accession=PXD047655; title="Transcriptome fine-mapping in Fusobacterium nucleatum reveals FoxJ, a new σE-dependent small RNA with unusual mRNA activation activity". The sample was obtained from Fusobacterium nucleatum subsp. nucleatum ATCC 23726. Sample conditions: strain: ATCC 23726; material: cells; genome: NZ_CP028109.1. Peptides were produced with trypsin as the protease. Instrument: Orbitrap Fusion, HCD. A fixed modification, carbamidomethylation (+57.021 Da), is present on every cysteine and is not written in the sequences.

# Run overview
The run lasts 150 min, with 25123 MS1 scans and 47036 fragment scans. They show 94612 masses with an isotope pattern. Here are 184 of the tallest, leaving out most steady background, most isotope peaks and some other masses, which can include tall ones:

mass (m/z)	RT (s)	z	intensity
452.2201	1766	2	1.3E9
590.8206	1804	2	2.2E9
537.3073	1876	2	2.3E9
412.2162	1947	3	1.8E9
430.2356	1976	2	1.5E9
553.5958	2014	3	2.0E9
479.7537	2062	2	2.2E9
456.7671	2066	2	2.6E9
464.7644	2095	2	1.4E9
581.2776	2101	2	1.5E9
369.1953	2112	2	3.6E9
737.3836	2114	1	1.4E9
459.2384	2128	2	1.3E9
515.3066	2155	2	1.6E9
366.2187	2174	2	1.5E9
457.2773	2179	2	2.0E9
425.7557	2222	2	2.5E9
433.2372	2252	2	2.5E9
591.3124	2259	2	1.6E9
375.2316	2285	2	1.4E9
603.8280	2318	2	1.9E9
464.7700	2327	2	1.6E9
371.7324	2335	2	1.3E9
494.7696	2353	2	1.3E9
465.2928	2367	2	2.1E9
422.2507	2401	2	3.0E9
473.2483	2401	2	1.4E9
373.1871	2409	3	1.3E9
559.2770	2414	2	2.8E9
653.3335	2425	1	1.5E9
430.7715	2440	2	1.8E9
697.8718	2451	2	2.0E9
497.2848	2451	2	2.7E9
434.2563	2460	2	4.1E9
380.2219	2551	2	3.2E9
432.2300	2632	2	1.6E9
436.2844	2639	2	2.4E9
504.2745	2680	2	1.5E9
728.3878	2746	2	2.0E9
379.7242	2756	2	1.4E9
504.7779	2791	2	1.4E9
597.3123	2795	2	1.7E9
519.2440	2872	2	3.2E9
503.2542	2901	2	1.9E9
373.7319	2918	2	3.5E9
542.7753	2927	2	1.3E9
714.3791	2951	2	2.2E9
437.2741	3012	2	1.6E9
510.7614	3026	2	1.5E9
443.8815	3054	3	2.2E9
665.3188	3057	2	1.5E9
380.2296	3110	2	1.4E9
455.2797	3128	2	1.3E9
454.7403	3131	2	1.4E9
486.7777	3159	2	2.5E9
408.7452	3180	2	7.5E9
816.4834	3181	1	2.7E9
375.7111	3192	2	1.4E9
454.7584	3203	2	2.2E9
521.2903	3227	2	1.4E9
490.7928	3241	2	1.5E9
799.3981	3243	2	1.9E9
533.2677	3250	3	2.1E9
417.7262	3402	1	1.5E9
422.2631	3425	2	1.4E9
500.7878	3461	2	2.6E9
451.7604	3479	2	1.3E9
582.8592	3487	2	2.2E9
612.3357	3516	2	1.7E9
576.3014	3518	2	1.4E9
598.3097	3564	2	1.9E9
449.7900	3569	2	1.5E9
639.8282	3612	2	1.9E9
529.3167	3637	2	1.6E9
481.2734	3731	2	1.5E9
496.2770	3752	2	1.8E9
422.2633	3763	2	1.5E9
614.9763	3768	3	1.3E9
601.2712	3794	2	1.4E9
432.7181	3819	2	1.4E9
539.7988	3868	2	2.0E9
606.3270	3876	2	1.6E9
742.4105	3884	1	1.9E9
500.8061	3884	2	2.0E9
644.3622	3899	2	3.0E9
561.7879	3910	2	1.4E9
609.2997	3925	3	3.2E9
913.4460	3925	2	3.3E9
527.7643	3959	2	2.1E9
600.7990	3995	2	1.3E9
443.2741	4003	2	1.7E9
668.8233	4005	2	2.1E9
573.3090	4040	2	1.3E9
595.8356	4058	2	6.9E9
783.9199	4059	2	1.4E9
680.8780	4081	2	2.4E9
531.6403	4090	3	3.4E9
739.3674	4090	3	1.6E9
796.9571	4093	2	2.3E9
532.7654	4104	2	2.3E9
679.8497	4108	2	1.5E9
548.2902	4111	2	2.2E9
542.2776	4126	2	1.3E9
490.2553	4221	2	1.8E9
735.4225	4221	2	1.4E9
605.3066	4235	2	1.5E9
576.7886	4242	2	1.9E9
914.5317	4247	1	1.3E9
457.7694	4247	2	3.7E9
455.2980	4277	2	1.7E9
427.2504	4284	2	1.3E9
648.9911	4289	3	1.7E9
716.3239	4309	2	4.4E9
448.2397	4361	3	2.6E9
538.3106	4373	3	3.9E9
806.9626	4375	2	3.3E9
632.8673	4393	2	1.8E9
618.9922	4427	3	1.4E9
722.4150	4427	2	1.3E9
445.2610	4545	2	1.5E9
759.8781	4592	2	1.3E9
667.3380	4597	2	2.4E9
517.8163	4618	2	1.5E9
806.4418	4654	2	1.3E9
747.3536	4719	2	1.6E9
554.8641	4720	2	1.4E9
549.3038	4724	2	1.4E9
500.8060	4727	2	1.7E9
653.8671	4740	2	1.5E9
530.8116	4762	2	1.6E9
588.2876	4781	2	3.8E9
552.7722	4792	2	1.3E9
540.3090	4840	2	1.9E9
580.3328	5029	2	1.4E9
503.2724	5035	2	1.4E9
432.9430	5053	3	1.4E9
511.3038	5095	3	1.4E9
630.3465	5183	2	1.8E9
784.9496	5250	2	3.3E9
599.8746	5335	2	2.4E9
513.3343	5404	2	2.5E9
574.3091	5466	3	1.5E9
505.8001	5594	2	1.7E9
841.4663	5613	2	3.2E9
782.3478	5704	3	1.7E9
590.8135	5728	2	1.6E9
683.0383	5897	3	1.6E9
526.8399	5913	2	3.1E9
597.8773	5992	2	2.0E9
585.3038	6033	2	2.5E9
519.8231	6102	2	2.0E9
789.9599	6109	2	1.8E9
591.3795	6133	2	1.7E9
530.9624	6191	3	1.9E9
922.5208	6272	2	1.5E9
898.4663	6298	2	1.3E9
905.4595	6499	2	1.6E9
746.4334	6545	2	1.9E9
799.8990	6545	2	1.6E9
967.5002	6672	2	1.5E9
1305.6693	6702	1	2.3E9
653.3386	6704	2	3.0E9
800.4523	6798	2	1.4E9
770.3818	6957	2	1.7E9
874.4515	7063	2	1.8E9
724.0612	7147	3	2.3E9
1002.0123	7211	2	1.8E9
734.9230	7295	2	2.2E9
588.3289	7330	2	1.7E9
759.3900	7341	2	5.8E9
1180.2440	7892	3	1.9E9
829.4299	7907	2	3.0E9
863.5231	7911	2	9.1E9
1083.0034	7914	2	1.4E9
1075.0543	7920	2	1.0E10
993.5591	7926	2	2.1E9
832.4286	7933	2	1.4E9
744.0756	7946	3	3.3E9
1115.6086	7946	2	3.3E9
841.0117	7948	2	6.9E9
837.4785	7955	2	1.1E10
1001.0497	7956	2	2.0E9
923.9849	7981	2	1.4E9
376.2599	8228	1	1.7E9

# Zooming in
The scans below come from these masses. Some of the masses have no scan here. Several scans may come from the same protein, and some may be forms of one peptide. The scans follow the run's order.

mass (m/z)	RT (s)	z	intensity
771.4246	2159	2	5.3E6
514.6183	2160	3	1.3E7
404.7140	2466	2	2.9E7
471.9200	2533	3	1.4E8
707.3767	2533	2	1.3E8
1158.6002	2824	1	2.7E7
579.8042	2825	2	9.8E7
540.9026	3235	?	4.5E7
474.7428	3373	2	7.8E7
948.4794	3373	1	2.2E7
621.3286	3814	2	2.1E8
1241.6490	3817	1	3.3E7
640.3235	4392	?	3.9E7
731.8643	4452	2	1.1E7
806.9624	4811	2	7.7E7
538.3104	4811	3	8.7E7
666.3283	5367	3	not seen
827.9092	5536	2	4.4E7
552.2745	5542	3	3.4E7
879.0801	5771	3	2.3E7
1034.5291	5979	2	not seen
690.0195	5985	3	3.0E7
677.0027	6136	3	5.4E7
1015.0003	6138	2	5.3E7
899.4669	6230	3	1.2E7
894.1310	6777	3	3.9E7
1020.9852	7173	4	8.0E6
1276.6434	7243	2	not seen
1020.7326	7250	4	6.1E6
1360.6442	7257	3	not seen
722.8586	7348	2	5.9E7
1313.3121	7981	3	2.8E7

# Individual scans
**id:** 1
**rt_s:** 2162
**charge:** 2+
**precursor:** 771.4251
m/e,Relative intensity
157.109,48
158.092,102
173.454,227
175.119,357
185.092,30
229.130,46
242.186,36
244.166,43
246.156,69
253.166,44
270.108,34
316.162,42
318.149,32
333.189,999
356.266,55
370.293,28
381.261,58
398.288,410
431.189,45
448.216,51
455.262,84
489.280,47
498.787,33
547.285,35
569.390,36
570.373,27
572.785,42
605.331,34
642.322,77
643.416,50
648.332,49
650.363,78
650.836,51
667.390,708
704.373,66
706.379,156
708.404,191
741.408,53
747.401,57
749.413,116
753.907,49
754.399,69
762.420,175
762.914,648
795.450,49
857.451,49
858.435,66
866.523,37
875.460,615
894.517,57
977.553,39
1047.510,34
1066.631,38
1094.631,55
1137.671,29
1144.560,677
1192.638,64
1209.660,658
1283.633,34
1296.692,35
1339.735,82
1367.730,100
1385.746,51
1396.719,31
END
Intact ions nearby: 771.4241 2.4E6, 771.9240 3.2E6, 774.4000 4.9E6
Match: KLRPGDQVTVDSAR (0.99)
Fragment assignments: 157.109: y1-H2O, 158.092: y1-NH3, 175.119: y1, 229.130: y2-NH3, 242.186: b2, 246.156: y2, 270.108: internal PGD, 316.162: y3-NH3, 333.189: y3, 370.293: a3, 381.261: b3-NH3, 398.288: b3, 431.189: y4-NH3, 448.216: y4, 489.280: b9-H2O^2+, 547.285: y5, 572.785: y11^2+, 605.331: b11^2+, 642.322: y12-NH3^2+, 648.332: y6, 650.363: b6-NH3, 650.836: y12^2+, 667.390: b6, 747.401: y7, 762.420: precursor-H2O^2+, 762.914: precursor-NH3^2+, 795.450: b7, 857.451: y8-H2O, 858.435: y8-NH3, 866.523: a8, 875.460: y8, 894.517: b8, 977.553: b9-H2O, 1047.510: y10, 1094.631: b10, 1144.560: y11, 1192.638: b11-NH3, 1209.660: b11, 1283.633: y12-NH3, 1296.692: b12, 1339.735: a13, 1367.730: b13, 1396.719: y13-NH3

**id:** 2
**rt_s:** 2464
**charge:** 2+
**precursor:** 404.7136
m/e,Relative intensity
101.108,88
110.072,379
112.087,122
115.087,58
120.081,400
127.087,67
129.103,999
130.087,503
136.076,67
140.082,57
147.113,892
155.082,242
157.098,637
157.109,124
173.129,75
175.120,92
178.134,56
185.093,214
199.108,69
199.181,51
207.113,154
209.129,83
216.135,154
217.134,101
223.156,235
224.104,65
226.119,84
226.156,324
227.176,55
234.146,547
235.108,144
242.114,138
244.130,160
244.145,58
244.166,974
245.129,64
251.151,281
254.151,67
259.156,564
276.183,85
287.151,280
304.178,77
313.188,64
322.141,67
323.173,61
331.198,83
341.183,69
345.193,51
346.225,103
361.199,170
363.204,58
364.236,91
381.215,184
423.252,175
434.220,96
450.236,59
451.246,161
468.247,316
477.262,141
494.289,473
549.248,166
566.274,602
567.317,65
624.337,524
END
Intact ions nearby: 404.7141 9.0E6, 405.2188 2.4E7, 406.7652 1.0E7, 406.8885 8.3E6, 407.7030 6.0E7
Match: SPGVSFSK (0.99)
Fragment assignments: 101.108: imm K, 120.081: imm F, 129.103: y1-H2O, 130.087: y1-NH3, 147.113: y1, 157.098: a2, 185.093: b2, 216.135: y2-H2O, 224.104: b3-H2O, 226.119: internal GVS-H2O, 234.146: y2, 242.114: b3, 244.130: internal GVS, 254.151: internal PGV, 313.188: a4, 322.141: internal SFS, 323.173: b4-H2O, 341.183: b4, 361.199: y7^2+, 363.204: y3-H2O, 381.215: y3, 450.236: y4-H2O, 468.247: y4, 567.317: y5, 624.337: y6

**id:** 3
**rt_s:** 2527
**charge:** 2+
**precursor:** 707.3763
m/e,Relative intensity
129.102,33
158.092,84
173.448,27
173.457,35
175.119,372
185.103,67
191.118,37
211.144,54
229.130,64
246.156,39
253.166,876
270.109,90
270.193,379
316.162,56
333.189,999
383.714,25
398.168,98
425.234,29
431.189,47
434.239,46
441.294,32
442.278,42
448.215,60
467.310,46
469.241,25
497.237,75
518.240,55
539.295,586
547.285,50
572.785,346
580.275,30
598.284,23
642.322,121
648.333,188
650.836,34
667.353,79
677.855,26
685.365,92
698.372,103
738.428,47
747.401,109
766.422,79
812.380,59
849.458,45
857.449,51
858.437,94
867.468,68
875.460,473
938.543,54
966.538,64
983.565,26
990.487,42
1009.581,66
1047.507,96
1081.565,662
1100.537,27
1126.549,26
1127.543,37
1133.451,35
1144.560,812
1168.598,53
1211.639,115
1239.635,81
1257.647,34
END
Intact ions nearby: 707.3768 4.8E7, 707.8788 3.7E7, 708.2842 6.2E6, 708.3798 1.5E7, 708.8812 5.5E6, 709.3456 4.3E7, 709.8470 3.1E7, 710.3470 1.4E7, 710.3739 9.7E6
Against scan 1, the neutral mass is about 128.10 Da lighter. Recurring here: that scan's y5, y6, y7, y8, y10, y11, y11^2+ and y12^2+. Moved by the same mass: that scan's b3 to 270.193 (b2 here), b6 to 539.295 (b5 here), b7 to 667.353 (b6 here), b8 to 766.422 (b7 here), b10 to 966.538 (b9 here).
Match: LRPGDQVTVDSAR (0.99)
Fragment assignments: 158.092: y1-NH3, 175.119: y1, 229.130: y2-NH3, 246.156: y2, 253.166: b2-NH3, 270.109: internal PGD, 270.193: b2, 316.162: y3-NH3, 333.189: y3, 383.714: b7^2+, 398.168: internal PGDQ, 425.234: b8-H2O^2+, 431.189: y4-NH3, 434.239: b8^2+, 448.215: y4, 497.237: internal PGDQV, 539.295: b5, 547.285: y5, 572.785: y11^2+, 598.284: internal PGDQVT, 642.322: y12-NH3^2+, 648.333: y6, 650.836: y12^2+, 667.353: b6, 698.372: precursor-H2O^2+, 738.428: a7, 747.401: y7, 766.422: b7, 849.458: b8-H2O, 857.449: y8-H2O, 858.437: y8-NH3, 867.468: b8, 875.460: y8, 938.543: a9, 966.538: b9, 990.487: y9, 1047.507: y10, 1081.565: b10, 1126.549: y11-H2O, 1127.543: y11-NH3, 1144.560: y11, 1168.598: b11, 1211.639: a12, 1239.635: b12

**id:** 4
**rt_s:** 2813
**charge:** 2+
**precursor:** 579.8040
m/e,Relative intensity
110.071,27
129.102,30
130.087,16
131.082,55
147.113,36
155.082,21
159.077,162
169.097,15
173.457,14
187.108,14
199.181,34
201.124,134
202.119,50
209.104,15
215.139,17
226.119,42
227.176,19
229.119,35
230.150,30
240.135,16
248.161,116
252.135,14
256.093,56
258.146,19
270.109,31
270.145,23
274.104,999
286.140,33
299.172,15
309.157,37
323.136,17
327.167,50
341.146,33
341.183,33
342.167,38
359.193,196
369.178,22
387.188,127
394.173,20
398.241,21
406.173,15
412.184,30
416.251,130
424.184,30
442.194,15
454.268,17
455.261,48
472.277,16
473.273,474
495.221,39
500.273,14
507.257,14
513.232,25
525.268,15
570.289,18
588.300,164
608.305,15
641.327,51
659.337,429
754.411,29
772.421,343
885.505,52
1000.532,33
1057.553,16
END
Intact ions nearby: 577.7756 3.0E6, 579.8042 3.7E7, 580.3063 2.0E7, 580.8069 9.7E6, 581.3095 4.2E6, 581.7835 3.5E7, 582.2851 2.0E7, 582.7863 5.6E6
Match: TGDIIADGPATK (0.99)
Fragment assignments: 129.102: y1-H2O, 130.087: y1-NH3, 131.082: a2, 147.113: y1, 155.082: internal GP, 159.077: b2, 169.097: internal PA, 199.181: internal II-CO, 201.124: internal DI-CO, 226.119: internal GPA, 227.176: internal II, 229.119: internal DI, 230.150: y2-H2O, 248.161: y2, 252.135: internal PAT-H2O, 256.093: b3-H2O, 270.109: internal DGP, 270.145: internal PAT, 274.104: b3, 286.140: y6-NH3^2+, 327.167: internal GPAT, 341.146: internal ADGP, 359.193: a4, 369.178: b4-H2O, 387.188: b4, 398.241: y4-H2O, 416.251: y4, 455.261: y5-H2O, 472.277: a5, 473.273: y5, 500.273: b5, 570.289: y6-H2O, 588.300: y6, 641.327: y7-H2O, 659.337: y7, 754.411: y8-H2O, 772.421: y8, 885.505: y9, 1000.532: y10, 1057.553: y11

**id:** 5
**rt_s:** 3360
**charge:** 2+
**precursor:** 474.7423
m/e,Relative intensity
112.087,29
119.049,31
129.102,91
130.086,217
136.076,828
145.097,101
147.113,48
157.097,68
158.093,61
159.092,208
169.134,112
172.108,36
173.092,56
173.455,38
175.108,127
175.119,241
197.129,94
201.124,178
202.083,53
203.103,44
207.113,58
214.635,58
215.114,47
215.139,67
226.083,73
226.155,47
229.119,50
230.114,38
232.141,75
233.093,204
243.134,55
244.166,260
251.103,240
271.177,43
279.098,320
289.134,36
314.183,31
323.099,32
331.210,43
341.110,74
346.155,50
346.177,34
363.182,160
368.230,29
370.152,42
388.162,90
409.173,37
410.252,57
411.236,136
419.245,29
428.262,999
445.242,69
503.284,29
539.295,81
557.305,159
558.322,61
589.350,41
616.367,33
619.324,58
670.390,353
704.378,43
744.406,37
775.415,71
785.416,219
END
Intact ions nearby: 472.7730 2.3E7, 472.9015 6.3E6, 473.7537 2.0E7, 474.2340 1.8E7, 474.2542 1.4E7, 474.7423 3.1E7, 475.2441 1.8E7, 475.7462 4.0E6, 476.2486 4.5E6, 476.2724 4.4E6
Match: YDLEPVGR (0.99)
Fragment assignments: 112.087: imm R-NH3, 129.102: internal VG-CO, 136.076: imm Y, 157.097: internal VG, 158.093: y1-NH3, 169.134: internal PV-CO, 175.119: y1, 197.129: internal PV, 201.124: internal DL-CO, 214.635: y4^2+, 215.114: y2-NH3, 215.139: internal LE-CO, 229.119: internal DL, 232.141: y2, 243.134: internal LE, 251.103: a2, 279.098: b2, 314.183: y3-NH3, 331.210: y3, 410.252: y4-H2O, 411.236: y4-NH3, 428.262: y4, 539.295: y5-H2O, 557.305: y5, 670.390: y6, 785.416: y7
Probably co-isolated: TAGVAEIMR, charge 2, m/z 474.25; its peaks: 173.092: b2, 230.114: b3, 419.245: y3, 619.324: y5, 775.415: y7

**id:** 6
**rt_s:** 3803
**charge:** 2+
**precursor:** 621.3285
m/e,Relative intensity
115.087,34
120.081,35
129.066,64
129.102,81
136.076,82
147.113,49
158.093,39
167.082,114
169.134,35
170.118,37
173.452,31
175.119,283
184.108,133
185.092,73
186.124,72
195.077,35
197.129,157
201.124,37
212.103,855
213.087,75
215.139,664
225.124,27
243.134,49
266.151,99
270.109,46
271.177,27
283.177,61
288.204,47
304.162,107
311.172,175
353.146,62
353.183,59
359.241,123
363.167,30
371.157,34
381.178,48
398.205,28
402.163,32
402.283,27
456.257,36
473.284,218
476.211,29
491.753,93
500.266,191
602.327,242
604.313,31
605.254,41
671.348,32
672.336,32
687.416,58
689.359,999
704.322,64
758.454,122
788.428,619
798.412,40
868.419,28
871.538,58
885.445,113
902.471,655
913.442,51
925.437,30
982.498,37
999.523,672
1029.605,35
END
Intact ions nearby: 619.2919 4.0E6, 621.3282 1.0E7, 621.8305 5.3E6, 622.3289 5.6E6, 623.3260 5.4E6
Match: EIPNVSENALR (0.99)
Fragment assignments: 158.093: y1-NH3, 175.119: y1, 184.108: internal PN-CO, 212.103: internal PN, 215.139: a2, 225.124: b2-H2O, 243.134: b2, 271.177: y2-NH3, 288.204: y2, 311.172: internal PNV, 359.241: y3, 398.205: internal PNVS, 402.163: internal SENA, 456.257: y4-NH3, 473.284: y4, 491.753: y9-NH3^2+, 500.266: y9^2+, 602.327: y5, 671.348: y6-H2O, 672.336: y6-NH3, 689.359: y6, 788.428: y7, 885.445: y8-NH3, 902.471: y8, 982.498: y9-NH3, 999.523: y9

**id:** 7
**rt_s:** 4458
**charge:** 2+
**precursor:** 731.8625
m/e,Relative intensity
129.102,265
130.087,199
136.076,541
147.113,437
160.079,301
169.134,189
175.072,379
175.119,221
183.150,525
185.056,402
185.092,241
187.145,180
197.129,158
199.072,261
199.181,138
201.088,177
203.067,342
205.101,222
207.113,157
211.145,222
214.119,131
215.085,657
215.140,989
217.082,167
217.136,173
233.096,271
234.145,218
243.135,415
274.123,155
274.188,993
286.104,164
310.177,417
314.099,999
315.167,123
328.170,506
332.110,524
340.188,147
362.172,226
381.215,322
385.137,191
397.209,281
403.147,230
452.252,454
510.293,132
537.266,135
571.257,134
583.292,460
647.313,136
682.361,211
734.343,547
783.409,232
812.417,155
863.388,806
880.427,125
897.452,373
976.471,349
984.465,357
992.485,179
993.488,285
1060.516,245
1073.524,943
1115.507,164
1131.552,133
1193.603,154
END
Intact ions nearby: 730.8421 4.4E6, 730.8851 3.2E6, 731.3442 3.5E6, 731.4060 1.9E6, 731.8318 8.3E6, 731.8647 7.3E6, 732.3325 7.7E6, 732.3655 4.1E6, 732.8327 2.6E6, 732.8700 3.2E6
Match: EIFPIESSNGDVR (0.99)
Fragment assignments: 175.119: y1, 215.140: a2, 243.135: b2, 274.188: y2, 340.188: internal PIE, 537.266: y10^2+, 647.313: y6, 734.343: y7, 863.388: y8, 976.471: y9, 1073.524: y10
Probably co-isolated: DSEAYNTVMAAYK, charge 2, m/z 731.83; its peaks: 147.113: y1, 203.067: b2, 310.177: y2, 332.110: b3, 381.215: y3, 403.147: b4, 452.252: y4, 583.292: y5, 682.361: y6, 783.409: y7, 897.452: y8, 1060.516: y9, 1131.552: y10

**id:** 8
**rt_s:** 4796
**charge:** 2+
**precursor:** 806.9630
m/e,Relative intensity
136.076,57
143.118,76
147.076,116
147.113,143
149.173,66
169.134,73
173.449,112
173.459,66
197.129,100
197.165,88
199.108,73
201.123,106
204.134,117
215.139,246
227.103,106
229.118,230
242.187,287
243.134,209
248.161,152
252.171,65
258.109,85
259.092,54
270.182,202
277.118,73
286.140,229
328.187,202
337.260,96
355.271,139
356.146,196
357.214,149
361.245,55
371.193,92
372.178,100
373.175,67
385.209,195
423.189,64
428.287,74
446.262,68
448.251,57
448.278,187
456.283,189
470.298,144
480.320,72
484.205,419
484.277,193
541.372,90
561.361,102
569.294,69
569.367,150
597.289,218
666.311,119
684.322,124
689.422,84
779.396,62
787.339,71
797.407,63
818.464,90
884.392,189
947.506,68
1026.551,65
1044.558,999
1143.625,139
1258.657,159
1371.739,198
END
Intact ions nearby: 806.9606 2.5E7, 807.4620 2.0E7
Match: LKLDVPEEQISLTK (0.99)
Fragment assignments: 147.113: y1, 242.187: b2, 248.161: y2, 328.187: internal LDV, 337.260: b3-H2O, 355.271: b3, 356.146: internal PEE, 357.214: internal KLD, 361.245: y3, 371.193: internal EQI, 448.278: y4, 456.283: internal KLDV, 470.298: b4, 484.205: internal PEEQ, 541.372: a5, 561.361: y5, 569.367: b5, 597.289: internal PEEQI, 684.322: internal PEEQIS, 689.422: y6, 818.464: y7, 947.506: y8, 1026.551: y9-H2O, 1044.558: y9, 1143.625: y10, 1258.657: y11, 1371.739: y12

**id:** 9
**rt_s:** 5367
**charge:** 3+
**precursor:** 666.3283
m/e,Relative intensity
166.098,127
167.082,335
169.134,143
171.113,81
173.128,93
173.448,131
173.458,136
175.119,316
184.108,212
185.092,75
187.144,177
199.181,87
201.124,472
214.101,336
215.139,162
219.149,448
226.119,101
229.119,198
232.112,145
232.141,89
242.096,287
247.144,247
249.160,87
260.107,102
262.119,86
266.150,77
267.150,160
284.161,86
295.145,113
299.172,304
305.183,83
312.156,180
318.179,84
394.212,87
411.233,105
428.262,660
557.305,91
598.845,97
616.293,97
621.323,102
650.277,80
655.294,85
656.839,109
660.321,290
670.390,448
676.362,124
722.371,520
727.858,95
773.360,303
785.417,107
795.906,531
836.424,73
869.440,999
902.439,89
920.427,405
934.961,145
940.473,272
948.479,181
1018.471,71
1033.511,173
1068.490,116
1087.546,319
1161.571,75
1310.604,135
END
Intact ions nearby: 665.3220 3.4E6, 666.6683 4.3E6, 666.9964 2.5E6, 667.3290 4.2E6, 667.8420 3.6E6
Against scan 5, this peptide measures about 1048.49 Da heavier. Shared peaks include that scan's y1, y2, y4, y5, y6 and y7.
Match: QMFFNPQRYDLEPVGR (0.99)
Fragment assignments: 175.119: y1, 201.124: internal DL-CO, 226.119: internal PQ, 229.119: internal DL, 232.112: a2, 232.141: y2, 242.096: b2-H2O, 260.107: b2, 262.119: internal FN, 267.150: internal FF-CO, 295.145: internal FF, 411.233: y4-NH3, 428.262: y4, 557.305: y5, 650.277: b5-H2O, 655.294: b10-H2O^2+, 656.839: y11-NH3^2+, 660.321: precursor-H2O^3+, 670.390: y6, 722.371: y12^2+, 785.417: y7, 795.906: y13^2+, 869.440: y14^2+, 934.961: y15^2+, 948.479: y8, 1087.546: y9-NH3

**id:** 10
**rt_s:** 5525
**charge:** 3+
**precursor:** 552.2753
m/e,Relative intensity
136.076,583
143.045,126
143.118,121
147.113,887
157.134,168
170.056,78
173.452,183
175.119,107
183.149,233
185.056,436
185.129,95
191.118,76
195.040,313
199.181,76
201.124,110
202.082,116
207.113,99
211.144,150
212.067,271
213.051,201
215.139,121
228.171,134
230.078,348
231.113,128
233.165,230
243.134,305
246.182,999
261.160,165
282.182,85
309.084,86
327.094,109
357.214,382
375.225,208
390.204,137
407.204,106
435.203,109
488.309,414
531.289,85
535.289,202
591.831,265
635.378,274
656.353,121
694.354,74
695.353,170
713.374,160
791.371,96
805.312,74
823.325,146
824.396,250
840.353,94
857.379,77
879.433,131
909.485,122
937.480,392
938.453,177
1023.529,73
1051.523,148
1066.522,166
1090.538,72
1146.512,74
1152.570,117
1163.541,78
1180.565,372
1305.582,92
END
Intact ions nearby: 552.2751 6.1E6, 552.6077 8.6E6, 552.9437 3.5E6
Match: DNNEIRDYFLEVK (0.99)
Fragment assignments: 136.076: imm Y, 147.113: y1, 202.082: a2, 212.067: b2-H2O, 213.051: b2-NH3, 215.139: internal EI-CO, 228.171: y2-H2O, 230.078: b2, 233.165: internal FL-CO, 243.134: internal EI, 246.182: y2, 261.160: internal FL, 327.094: b3-NH3, 357.214: y3-H2O, 375.225: y3, 390.204: internal FLE, 488.309: y4, 535.289: y8^2+, 591.831: y9^2+, 635.378: y5, 656.353: y10^2+, 713.374: y11^2+, 840.353: b7-NH3, 857.379: b7

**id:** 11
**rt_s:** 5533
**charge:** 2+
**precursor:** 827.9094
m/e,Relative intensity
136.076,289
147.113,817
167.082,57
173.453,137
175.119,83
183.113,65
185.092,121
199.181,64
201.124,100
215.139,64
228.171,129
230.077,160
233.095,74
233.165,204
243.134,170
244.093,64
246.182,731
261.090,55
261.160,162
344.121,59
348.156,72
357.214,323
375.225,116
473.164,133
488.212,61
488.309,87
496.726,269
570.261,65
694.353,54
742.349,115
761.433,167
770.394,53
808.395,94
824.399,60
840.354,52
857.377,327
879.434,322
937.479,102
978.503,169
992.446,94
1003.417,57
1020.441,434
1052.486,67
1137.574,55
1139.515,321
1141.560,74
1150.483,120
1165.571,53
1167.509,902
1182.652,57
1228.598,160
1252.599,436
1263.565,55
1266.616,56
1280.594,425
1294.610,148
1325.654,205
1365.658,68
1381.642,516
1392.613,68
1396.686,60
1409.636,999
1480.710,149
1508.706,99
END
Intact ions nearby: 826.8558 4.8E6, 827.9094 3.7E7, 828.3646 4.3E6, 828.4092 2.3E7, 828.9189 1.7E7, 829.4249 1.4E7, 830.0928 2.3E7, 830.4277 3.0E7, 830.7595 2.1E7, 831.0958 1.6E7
Same neutral mass as scan 10, in a different charge state and at about the same time. The peaks in common include that scan's b2, b7, y1, y2, y3 and y4.
Match: DNNEIRDYFLEVK (0.99)
Fragment assignments: 136.076: imm Y, 147.113: y1, 215.139: internal EI-CO, 228.171: y2-H2O, 230.077: b2, 233.165: internal FL-CO, 243.134: internal EI, 244.093: internal NE, 246.182: y2, 261.160: internal FL, 344.121: b3, 357.214: y3-H2O, 375.225: y3, 473.164: b4, 488.309: y4, 742.349: b6, 770.394: y12^2+, 840.354: b7-NH3, 857.377: b7, 992.446: a8, 1003.417: b8-NH3, 1020.441: b8, 1139.515: a9, 1150.483: b9-NH3, 1167.509: b9, 1182.652: y9, 1252.599: a10, 1263.565: b10-NH3, 1280.594: b10, 1381.642: a11, 1392.613: b11-NH3, 1409.636: b11, 1480.710: a12, 1508.706: b12

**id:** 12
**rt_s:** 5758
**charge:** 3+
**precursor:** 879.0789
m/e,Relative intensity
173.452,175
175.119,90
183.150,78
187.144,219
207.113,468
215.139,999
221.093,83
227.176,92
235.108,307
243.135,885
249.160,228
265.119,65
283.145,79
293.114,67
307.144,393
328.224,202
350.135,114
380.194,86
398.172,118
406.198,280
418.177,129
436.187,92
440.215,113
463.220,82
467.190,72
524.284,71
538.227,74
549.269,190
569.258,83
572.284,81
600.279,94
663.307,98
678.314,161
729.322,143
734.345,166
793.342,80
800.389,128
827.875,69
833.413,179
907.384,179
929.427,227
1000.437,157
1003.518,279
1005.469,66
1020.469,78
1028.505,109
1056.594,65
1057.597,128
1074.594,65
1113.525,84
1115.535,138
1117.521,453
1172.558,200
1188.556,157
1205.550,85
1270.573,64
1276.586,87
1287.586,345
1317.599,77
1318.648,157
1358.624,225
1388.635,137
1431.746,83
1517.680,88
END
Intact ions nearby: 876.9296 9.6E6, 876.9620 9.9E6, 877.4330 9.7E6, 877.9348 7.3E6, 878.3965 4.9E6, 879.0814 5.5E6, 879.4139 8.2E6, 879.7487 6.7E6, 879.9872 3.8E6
Match: LEYIGYELHEAEAPLNDELECK (0.99)
Fragment assignments: 215.139: a2, 221.093: internal GY, 243.135: b2, 265.119: internal EY-CO, 293.114: internal EY, 307.144: y2, 350.135: internal GYE, 380.194: internal ELH, 406.198: b3, 418.177: y3-H2O, 436.187: y3, 440.215: internal PLND, 463.220: internal EYIG, 467.190: internal HEAE, 549.269: y4, 569.258: internal PLNDE, 678.314: y5, 793.342: y6, 827.875: y14^2+, 907.384: y7, 1020.469: y8, 1117.521: y9, 1188.556: y10, 1317.599: y11, 1388.635: y12, 1517.680: y13
Probably co-isolated: TIILSDIGIVANSNNSK, charge 2, m/z 879.98; its peaks: 328.224: b3, 663.307: y6, 734.345: y7, 833.413: y8, 1003.518: y10, 1431.746: y14

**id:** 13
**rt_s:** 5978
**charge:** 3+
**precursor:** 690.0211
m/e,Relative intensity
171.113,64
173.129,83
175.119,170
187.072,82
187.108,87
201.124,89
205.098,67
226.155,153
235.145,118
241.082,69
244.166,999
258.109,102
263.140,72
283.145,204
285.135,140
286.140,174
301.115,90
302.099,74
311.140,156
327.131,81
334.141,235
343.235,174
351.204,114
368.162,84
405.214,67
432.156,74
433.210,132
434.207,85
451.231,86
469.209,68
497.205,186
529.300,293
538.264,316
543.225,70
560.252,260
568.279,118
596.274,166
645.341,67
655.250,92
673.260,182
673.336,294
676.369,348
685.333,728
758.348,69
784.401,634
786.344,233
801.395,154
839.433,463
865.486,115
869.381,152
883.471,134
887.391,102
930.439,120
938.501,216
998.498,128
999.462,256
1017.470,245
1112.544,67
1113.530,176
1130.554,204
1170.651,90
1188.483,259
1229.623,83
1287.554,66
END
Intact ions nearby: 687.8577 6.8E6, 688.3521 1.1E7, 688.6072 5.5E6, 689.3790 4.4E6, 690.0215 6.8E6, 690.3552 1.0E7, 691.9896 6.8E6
Match: KMGNEIQESLVYFGEVPK (0.99)
Fragment assignments: 226.155: y2-H2O, 244.166: y2, 286.140: internal GEV, 301.115: internal GNE, 334.141: internal FGE, 343.235: y3, 368.162: internal YFG, 432.156: internal MGNE, 433.210: internal FGEV, 497.205: internal YFGE, 529.300: y5, 543.225: b5-NH3, 560.252: b5, 645.341: a6, 673.336: b6, 676.369: y6, 801.395: b7, 839.433: y7, 930.439: b8, 938.501: y8, 999.462: b9-H2O, 1017.470: b9, 1112.544: b10-H2O, 1113.530: b10-NH3, 1130.554: b10, 1229.623: b11
Probably co-isolated: FHDGSELTADDVVFSFER, charge 3, m/z 690.99; its peaks: 175.119: y1, 285.135: b2, 451.231: y3, 538.264: y4, 673.260: b6, 685.333: y5, 784.401: y6, 786.344: b7, 883.471: y7, 887.391: b8, 998.498: y8, 1188.483: b11, 1287.554: b12

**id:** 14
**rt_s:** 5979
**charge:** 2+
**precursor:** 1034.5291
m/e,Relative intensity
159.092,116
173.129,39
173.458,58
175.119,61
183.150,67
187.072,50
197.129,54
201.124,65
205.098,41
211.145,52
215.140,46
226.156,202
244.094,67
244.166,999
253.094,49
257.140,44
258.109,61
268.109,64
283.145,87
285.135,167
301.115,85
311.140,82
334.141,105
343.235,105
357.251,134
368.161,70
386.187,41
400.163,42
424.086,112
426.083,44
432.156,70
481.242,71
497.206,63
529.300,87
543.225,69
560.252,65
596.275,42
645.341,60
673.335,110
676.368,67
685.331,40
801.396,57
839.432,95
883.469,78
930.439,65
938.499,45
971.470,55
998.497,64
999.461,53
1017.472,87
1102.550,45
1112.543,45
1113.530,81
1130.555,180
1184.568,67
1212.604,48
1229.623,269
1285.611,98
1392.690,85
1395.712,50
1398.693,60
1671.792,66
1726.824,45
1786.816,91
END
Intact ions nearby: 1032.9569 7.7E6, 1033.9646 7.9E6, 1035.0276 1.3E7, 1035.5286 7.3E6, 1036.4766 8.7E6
Same neutral mass as scan 13, at another charge and at about the same time. The peaks in common include that scan's b10, b11, y2, y3, y5, y6, y7 and y8.
Match: KMGNEIQESLVYFGEVPK (0.99)
Fragment assignments: 173.129: internal SL-CO, 187.072: internal GE, 197.129: internal VP, 201.124: internal SL, 205.098: internal FG, 226.156: y2-H2O, 244.094: internal NE, 244.166: y2, 258.109: internal QE, 283.145: internal YF-CO, 301.115: internal GNE, 311.140: internal YF, 334.141: internal FGE, 343.235: y3, 368.161: internal YFG, 432.156: internal MGNE, 497.206: internal YFGE, 529.300: y5, 543.225: b5-NH3, 560.252: b5, 645.341: a6, 673.335: b6, 676.368: y6, 801.396: b7, 839.432: y7, 930.439: b8, 938.499: y8, 999.461: b9-H2O, 1017.472: b9, 1112.543: b10-H2O, 1113.530: b10-NH3, 1130.555: b10, 1212.604: b11-NH3, 1229.623: b11, 1392.690: b12, 1395.712: y12

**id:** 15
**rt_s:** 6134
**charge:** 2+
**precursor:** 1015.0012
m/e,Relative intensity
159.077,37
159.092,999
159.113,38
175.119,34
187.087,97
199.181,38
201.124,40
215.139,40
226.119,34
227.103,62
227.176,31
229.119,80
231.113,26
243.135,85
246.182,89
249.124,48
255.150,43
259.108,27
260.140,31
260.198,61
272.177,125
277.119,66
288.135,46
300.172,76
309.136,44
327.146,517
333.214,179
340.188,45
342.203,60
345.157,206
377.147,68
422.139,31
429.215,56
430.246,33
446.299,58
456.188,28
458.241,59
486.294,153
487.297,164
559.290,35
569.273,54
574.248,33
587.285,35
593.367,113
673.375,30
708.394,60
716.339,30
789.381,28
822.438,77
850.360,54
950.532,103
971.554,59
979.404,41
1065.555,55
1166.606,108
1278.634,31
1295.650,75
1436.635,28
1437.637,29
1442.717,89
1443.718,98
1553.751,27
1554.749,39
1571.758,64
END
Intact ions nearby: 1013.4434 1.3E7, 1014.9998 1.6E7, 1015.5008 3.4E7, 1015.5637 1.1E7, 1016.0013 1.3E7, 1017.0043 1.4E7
Match: GTWLEFETDKNDFLSVK (0.99)
Fragment assignments: 159.077: b2, 159.092: imm W, 201.124: internal LS, 215.139: internal LE-CO, 243.135: internal LE, 246.182: y2, 249.124: internal EF-CO, 259.108: internal EF-H2O, 260.140: internal TW-CO, 272.177: internal WL-CO, 277.119: internal EF, 288.135: internal TW, 300.172: internal WL, 327.146: b3-H2O, 333.214: y3, 345.157: b3, 377.147: internal NDF, 429.215: internal WLE, 430.246: a4, 446.299: y4, 458.241: b4, 559.290: a5, 569.273: b5-H2O, 587.285: b5, 593.367: y5, 708.394: y6, 716.339: b6-H2O, 822.438: y7, 950.532: y8, 1065.555: y9, 1166.606: y10, 1278.634: y11-NH3, 1295.650: y11, 1436.635: b12, 1437.637: b12 13C, 1442.717: y12, 1443.718: y12 13C, 1553.751: y13-H2O, 1554.749: y13-NH3, 1571.758: y13

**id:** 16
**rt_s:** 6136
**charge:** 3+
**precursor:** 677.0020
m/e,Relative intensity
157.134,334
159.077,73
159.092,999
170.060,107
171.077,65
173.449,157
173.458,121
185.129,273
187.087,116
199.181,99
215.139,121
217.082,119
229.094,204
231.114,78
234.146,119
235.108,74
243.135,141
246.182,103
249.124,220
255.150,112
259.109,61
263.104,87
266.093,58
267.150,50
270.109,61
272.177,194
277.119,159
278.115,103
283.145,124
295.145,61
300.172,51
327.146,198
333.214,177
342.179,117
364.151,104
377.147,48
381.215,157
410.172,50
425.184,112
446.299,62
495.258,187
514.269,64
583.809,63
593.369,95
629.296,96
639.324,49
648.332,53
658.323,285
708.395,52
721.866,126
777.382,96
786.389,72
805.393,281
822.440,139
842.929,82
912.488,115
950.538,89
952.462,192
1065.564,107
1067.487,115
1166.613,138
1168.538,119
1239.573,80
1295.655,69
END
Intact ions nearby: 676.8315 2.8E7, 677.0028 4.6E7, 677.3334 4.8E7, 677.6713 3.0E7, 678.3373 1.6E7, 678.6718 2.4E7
Same neutral mass as scan 15, at another charge and at about the same time. Shared peaks include scan 15's y4, y5, y6, y7, y8, y9, y10 and y11.
Match: GTWLEFETDKNDFLSVK (0.99)
Fragment assignments: 159.077: b2, 159.092: imm W, 215.139: y4-NH3^2+, 246.182: y2, 327.146: b3-H2O, 333.214: y3, 377.147: internal NDF, 446.299: y4, 583.809: y10^2+, 593.369: y5, 639.324: y11-H2O^2+, 648.332: y11^2+, 708.395: y6, 721.866: y12^2+, 777.382: y13-H2O^2+, 786.389: y13^2+, 822.440: y7, 842.929: y14^2+, 950.538: y8, 1065.564: y9, 1166.613: y10, 1295.655: y11
Probably co-isolated: LATDFFYNFSK, charge 2, m/z 676.83; its peaks: 185.129: b2, 234.146: y2, 381.215: y3, 495.258: y4, 658.323: y5, 805.393: y6, 952.462: y7, 1067.487: y8, 1168.538: y9, 1239.573: y10

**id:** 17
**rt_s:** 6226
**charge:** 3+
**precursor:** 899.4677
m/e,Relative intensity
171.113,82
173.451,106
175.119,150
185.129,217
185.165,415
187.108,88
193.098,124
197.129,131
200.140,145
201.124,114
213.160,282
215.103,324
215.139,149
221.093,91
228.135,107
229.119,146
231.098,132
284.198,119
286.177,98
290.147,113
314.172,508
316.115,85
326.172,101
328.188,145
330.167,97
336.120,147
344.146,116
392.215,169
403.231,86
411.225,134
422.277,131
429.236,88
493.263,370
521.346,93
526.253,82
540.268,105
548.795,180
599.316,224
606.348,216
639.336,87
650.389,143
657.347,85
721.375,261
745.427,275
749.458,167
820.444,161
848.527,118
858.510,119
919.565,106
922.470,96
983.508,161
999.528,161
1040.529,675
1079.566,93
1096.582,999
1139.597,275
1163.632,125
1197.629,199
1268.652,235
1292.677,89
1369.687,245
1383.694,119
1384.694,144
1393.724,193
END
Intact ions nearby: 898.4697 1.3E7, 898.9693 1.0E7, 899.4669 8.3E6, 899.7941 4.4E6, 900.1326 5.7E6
Match: LVANTLM(+15.99)NDTTLTEDEAVVEVFKK (0.90)
Fragment assignments: 185.165: a2, 213.160: b2, 284.198: b3, 422.277: y3, 521.346: y4, 650.389: y5, 749.458: y6, 848.527: y7, 919.565: y8, 1163.632: y10, 1292.677: y11, 1393.724: y12
Probably co-isolated: VDVLTEVGYVDITGTSK, charge 2, m/z 898.47; its peaks: 215.103: b2, 314.172: b3, 392.215: y4, 493.263: y5, 606.348: y6, 657.347: b6, 721.375: y7, 820.444: y8, 983.508: y9, 1040.529: y10, 1139.597: y11, 1369.687: y13

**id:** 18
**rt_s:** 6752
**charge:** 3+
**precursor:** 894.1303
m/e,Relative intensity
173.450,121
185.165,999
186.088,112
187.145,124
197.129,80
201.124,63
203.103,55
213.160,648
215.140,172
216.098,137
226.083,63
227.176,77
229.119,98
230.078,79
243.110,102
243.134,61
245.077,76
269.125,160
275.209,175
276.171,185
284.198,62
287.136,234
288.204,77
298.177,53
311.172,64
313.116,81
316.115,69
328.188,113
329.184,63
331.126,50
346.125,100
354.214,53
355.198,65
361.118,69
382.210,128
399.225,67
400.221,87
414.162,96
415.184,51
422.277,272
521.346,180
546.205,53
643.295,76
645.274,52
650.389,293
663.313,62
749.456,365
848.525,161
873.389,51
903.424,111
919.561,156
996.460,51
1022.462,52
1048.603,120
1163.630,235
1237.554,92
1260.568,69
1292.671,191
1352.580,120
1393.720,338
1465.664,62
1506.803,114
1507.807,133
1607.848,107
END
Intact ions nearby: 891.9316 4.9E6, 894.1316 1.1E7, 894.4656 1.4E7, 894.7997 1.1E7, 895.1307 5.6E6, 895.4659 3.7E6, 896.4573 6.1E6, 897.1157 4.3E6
Compared with scan 17, this peptide measures about 16.01 Da lighter. Shared peaks include that scan's y4, y5, y6, y7, y8, y10, y11 and y12.
Match: LVANTLMNDTTLTEDEAVVEVFKK (0.99)
Fragment assignments: 185.165: a2, 186.088: internal AN, 187.145: internal TL-CO, 197.129: internal TL-H2O, 201.124: internal VE-CO, 203.103: internal TT, 213.160: b2, 215.140: internal TL, 216.098: internal NT, 229.119: internal VE, 230.078: internal ND, 245.077: internal ED, 269.125: internal ANT-H2O, 275.209: y2, 276.171: internal FK, 284.198: b3, 287.136: internal ANT, 311.172: internal NTL-H2O, 313.116: internal NDT-H2O, 316.115: internal DEA, 328.188: internal VVE, 329.184: internal NTL, 331.126: internal NDT, 346.125: internal TED, 361.118: internal MND, 399.225: internal EAVV, 400.221: internal ANTL, 415.184: internal DEAV, 422.277: y3, 521.346: y4, 650.389: y5, 749.456: y6, 848.525: y7, 919.561: y8, 1048.603: y9, 1163.630: y10, 1292.671: y11, 1393.720: y12, 1506.803: y13, 1507.807: y13 13C, 1607.848: y14

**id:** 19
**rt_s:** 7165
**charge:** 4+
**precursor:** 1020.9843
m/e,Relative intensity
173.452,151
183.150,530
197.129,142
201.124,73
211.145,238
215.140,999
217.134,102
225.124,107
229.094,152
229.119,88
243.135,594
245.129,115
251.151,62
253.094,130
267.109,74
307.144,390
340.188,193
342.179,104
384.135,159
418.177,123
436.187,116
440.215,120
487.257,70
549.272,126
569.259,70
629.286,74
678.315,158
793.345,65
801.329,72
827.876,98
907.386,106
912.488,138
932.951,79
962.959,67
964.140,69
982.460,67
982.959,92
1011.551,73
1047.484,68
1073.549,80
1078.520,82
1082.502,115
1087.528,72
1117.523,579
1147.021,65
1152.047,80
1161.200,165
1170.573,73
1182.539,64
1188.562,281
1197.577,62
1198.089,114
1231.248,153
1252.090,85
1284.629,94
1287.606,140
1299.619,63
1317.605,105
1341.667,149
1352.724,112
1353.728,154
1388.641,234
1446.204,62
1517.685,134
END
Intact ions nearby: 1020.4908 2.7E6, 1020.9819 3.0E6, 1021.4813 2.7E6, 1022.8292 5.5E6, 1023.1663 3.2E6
Match: EIFPIESSN(+0.98)GDVRLEYIGYELHEAEAPLNDELECK as its M+1 isotope (0.70); or EIFPIESSNGDVRLEYIGYELHEAEAPLNDELECK as its M+2 isotope (0.20)
Either deamidation, or the instrument picked a heavier isotope.
Fragment assignments for the first candidate: 183.150: internal PI-CO, 211.145: internal PI, 215.140: a2, 217.134: internal FP-CO, 225.124: b2-H2O, 243.135: b2, 245.129: internal FP, 251.151: internal LH, 267.109: internal HE, 307.144: y2, 340.188: internal PIE, 418.177: y3-H2O, 436.187: y3, 440.215: internal PLND, 487.257: b4, 549.272: y4, 569.259: internal PLNDE, 678.315: y5, 793.345: y6, 827.876: y14^2+, 907.386: y7, 964.140: y24^3+, 1117.523: y9, 1188.562: y10, 1317.605: y11, 1388.641: y12, 1517.685: y13

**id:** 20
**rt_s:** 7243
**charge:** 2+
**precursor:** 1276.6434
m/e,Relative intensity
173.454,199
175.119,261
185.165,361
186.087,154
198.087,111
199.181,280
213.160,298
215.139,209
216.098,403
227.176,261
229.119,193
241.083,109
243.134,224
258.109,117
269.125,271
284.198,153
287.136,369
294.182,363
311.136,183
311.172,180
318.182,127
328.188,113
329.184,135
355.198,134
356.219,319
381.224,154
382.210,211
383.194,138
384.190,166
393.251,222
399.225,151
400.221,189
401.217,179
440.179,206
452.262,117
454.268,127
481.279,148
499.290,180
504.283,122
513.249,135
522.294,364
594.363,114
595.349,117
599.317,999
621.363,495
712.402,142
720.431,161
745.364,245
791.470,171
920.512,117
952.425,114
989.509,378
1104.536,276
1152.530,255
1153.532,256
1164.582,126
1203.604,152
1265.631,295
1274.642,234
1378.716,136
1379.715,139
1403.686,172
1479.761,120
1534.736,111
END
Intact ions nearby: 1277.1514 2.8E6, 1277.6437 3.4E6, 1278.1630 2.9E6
Against scan 18, the neutral mass is about 128.10 Da lighter. The peaks in common include scan 18's b2 and b3. Shifted by that mass: scan 18's y3 to 294.182 (y2 here), y4 to 393.251 (y3 here), y5 to 522.294 (y4 here), y6 to 621.363 (y5 here), y7 to 720.431 (y6 here).
Match: LVANTLMNDTTLTEDEAVVEVFK (0.99)
Fragment assignments: 185.165: a2, 213.160: b2, 269.125: internal ANT-H2O, 284.198: b3, 287.136: internal ANT, 294.182: y2, 311.172: internal NTL-H2O, 328.188: internal VVE, 329.184: internal NTL, 393.251: y3, 399.225: internal EAVV, 400.221: internal ANTL, 481.279: b5-H2O, 499.290: b5, 504.283: y4-H2O, 522.294: y4, 594.363: b6-H2O, 595.349: b6-NH3, 621.363: y5, 720.431: y6, 791.470: y7, 920.512: y8, 1164.582: y10, 1265.631: y11, 1378.716: y12, 1379.715: y12 13C, 1479.761: y13

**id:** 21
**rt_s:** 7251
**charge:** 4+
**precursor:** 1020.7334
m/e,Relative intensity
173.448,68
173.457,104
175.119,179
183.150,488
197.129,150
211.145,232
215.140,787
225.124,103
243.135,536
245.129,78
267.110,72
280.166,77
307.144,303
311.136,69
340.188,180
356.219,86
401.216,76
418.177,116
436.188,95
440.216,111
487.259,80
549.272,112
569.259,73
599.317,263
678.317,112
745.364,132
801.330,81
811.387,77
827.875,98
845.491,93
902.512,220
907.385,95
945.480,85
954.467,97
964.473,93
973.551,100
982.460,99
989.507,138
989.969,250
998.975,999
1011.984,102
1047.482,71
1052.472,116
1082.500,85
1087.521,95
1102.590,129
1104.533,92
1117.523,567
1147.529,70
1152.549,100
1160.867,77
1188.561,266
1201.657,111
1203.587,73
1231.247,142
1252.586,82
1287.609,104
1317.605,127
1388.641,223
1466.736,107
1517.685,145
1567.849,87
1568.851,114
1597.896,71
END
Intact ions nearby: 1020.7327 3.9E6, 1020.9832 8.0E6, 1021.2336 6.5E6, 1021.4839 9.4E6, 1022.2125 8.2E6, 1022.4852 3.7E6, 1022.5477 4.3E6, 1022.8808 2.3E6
Relative to scan 12, this peptide measures about 1444.69 Da heavier. The peaks in common include that scan's y5, y7, y9, y10, y11, y12, y13 and y14^2+.
Match: EIFPIESSN(+0.98)GDVRLEYIGYELHEAEAPLNDELECK (0.60); or EIFPIESSNGDVRLEYIGYELHEAEAPLNDELECK as its M+1 isotope (0.05); or something unlisted (0.35)
Either deamidation, or the instrument picked a heavier isotope.
Fragment assignments for the first candidate: 215.140: a2, 225.124: b2-H2O, 243.135: b2, 307.144: y2, 340.188: internal PIE, 418.177: y3-H2O, 436.188: y3, 440.216: internal PLND, 487.259: b4, 549.272: y4, 569.259: internal PLNDE, 678.317: y5, 827.875: y14^2+, 907.385: y7, 1117.523: y9, 1160.867: y30^3+, 1188.561: y10, 1317.605: y11, 1388.641: y12, 1517.685: y13

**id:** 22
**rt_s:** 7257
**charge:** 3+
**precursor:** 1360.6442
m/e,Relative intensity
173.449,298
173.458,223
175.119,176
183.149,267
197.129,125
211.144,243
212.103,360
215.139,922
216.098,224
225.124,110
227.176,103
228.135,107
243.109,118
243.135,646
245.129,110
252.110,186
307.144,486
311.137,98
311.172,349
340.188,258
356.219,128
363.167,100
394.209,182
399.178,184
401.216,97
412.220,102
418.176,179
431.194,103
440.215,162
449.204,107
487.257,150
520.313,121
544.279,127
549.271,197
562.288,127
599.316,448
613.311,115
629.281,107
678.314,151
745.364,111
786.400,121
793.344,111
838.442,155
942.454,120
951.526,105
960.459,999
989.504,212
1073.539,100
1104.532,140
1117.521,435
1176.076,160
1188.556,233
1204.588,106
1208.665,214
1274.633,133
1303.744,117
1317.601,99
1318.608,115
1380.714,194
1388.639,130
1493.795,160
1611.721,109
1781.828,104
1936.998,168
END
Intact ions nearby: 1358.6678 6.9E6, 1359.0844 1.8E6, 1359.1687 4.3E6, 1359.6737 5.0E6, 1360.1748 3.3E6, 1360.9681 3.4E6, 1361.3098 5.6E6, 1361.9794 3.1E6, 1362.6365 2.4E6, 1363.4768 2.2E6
Compared with scan 12, the neutral mass is about 1444.70 Da heavier. Recurring here: that scan's y2, y4, y5, y6, y9, y10, y11 and y12.
Match: EIFPIESSN(+0.98)GDVRLEYIGYELHEAEAPLNDELECK (0.55); or EIFPIESSNGDVRLEYIGYELHEAEAPLNDELECK as its M+1 isotope (0.30)
Either deamidation, or the instrument picked a heavier isotope.
Fragment assignments for the first candidate: 215.139: a2, 225.124: b2-H2O, 243.135: b2, 307.144: y2, 340.188: internal PIE, 418.176: y3-H2O, 440.215: internal PLND, 487.257: b4, 549.271: y4, 629.281: internal PIESSN(+0.98), 678.314: y5, 793.344: y6, 1117.521: y9, 1188.556: y10, 1204.588: b21-H2O^2+, 1317.601: y11, 1318.608: y11 13C, 1388.639: y12

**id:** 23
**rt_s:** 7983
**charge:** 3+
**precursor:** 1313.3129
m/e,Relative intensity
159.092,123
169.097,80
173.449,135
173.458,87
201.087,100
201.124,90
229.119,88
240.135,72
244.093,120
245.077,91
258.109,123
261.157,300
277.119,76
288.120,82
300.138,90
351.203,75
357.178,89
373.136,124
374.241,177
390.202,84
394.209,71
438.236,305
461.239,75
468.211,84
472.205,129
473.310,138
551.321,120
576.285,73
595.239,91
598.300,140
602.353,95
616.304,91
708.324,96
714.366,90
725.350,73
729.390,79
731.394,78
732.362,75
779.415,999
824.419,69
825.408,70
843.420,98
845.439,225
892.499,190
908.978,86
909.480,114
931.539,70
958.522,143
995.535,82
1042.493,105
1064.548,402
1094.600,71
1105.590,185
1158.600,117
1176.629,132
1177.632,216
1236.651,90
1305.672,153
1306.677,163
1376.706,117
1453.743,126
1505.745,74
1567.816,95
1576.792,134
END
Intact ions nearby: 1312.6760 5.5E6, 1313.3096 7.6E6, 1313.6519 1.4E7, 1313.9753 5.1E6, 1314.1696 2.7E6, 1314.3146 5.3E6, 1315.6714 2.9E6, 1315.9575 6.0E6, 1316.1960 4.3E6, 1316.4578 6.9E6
Match: QELDGSIVKEDILDEETGEFIAEAEAFINEEVINK as its M+1 isotope (0.90)
Fragment assignments: 258.109: b2, 261.157: y2, 288.120: internal ETG, 357.178: internal INE, 373.136: internal NEE, 374.241: y3, 390.202: internal EFI, 461.239: internal EFIA, 468.211: b4-H2O, 472.205: internal NEEV, 473.310: y4, 602.353: y5, 714.366: y6-NH3, 725.350: b7-H2O, 731.394: y6, 824.419: b8-H2O, 825.408: b8-NH3, 845.439: y7, 958.522: y8, 1042.493: b19-NH3^2+, 1105.590: y9, 1176.629: y10, 1177.632: y10 13C, 1305.672: y11, 1306.677: y11 13C, 1376.706: y12, 1505.745: y13, 1576.792: y14

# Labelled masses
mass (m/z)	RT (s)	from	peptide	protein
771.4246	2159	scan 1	KLRPGDQVTVDSAR	rpoB
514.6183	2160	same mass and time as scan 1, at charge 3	KLRPGDQVTVDSAR	rpoB
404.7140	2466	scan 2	SPGVSFSK	rpoB
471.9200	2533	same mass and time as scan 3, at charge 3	LRPGDQVTVDSAR	rpoB
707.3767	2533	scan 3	LRPGDQVTVDSAR	rpoB
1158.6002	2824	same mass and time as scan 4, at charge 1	TGDIIADGPATK	a variant or close relative of rpoB
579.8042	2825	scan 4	TGDIIADGPATK	a variant or close relative of rpoB
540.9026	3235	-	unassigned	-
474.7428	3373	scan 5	YDLEPVGR	rpoB
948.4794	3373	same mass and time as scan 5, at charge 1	YDLEPVGR	rpoB
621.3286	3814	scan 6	EIPNVSENALR	a variant or close relative of rpoB
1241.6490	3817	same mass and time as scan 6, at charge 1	EIPNVSENALR	a variant or close relative of rpoB
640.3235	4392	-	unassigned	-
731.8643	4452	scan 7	EIFPIESSNGDVR	rpoB
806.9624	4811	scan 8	LKLDVPEEQISLTK	rpoB
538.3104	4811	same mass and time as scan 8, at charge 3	LKLDVPEEQISLTK	rpoB
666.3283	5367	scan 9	QMFFNPQRYDLEPVGR	rpoB
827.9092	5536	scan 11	DNNEIRDYFLEVK	rpoB
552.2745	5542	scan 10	DNNEIRDYFLEVK	rpoB
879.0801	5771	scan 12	LEYIGYELHEAEAPLNDELECK	rpoB
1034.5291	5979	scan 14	KMGNEIQESLVYFGEVPK	rpoB
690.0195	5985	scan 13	KMGNEIQESLVYFGEVPK	rpoB
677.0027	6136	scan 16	GTWLEFETDKNDFLSVK	rpoB
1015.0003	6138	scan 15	GTWLEFETDKNDFLSVK	rpoB
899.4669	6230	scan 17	LVANTLM(+15.99)NDTTLTEDEAVVEVFKK	rpoB
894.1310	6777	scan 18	LVANTLMNDTTLTEDEAVVEVFKK	rpoB
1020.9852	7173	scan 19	EIFPIESSN(+0.98)GDVRLEYIGYELHEAEAPLNDELECK as its M+1 isotope (uncertain)	rpoB
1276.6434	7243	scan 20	LVANTLMNDTTLTEDEAVVEVFK	rpoB
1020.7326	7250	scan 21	EIFPIESSN(+0.98)GDVRLEYIGYELHEAEAPLNDELECK (uncertain)	rpoB, if the peptide is right
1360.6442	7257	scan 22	EIFPIESSN(+0.98)GDVRLEYIGYELHEAEAPLNDELECK (uncertain)	rpoB
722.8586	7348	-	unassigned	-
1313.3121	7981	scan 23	QELDGSIVKEDILDEETGEFIAEAEAFINEEVINK as its M+1 isotope	rpoB

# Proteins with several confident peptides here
- Scans 1, 2, 3, 4, 5, 6, 7, 8, 9, 10, 11, 12, 13, 14, 15, 16, 17, 18, 19, 20, 22 and 23: 17 peptides of DNA-directed RNA polymerase subunit beta (rpoB, Q8RHI6) or of its close relatives. Scan 21 may belong here too.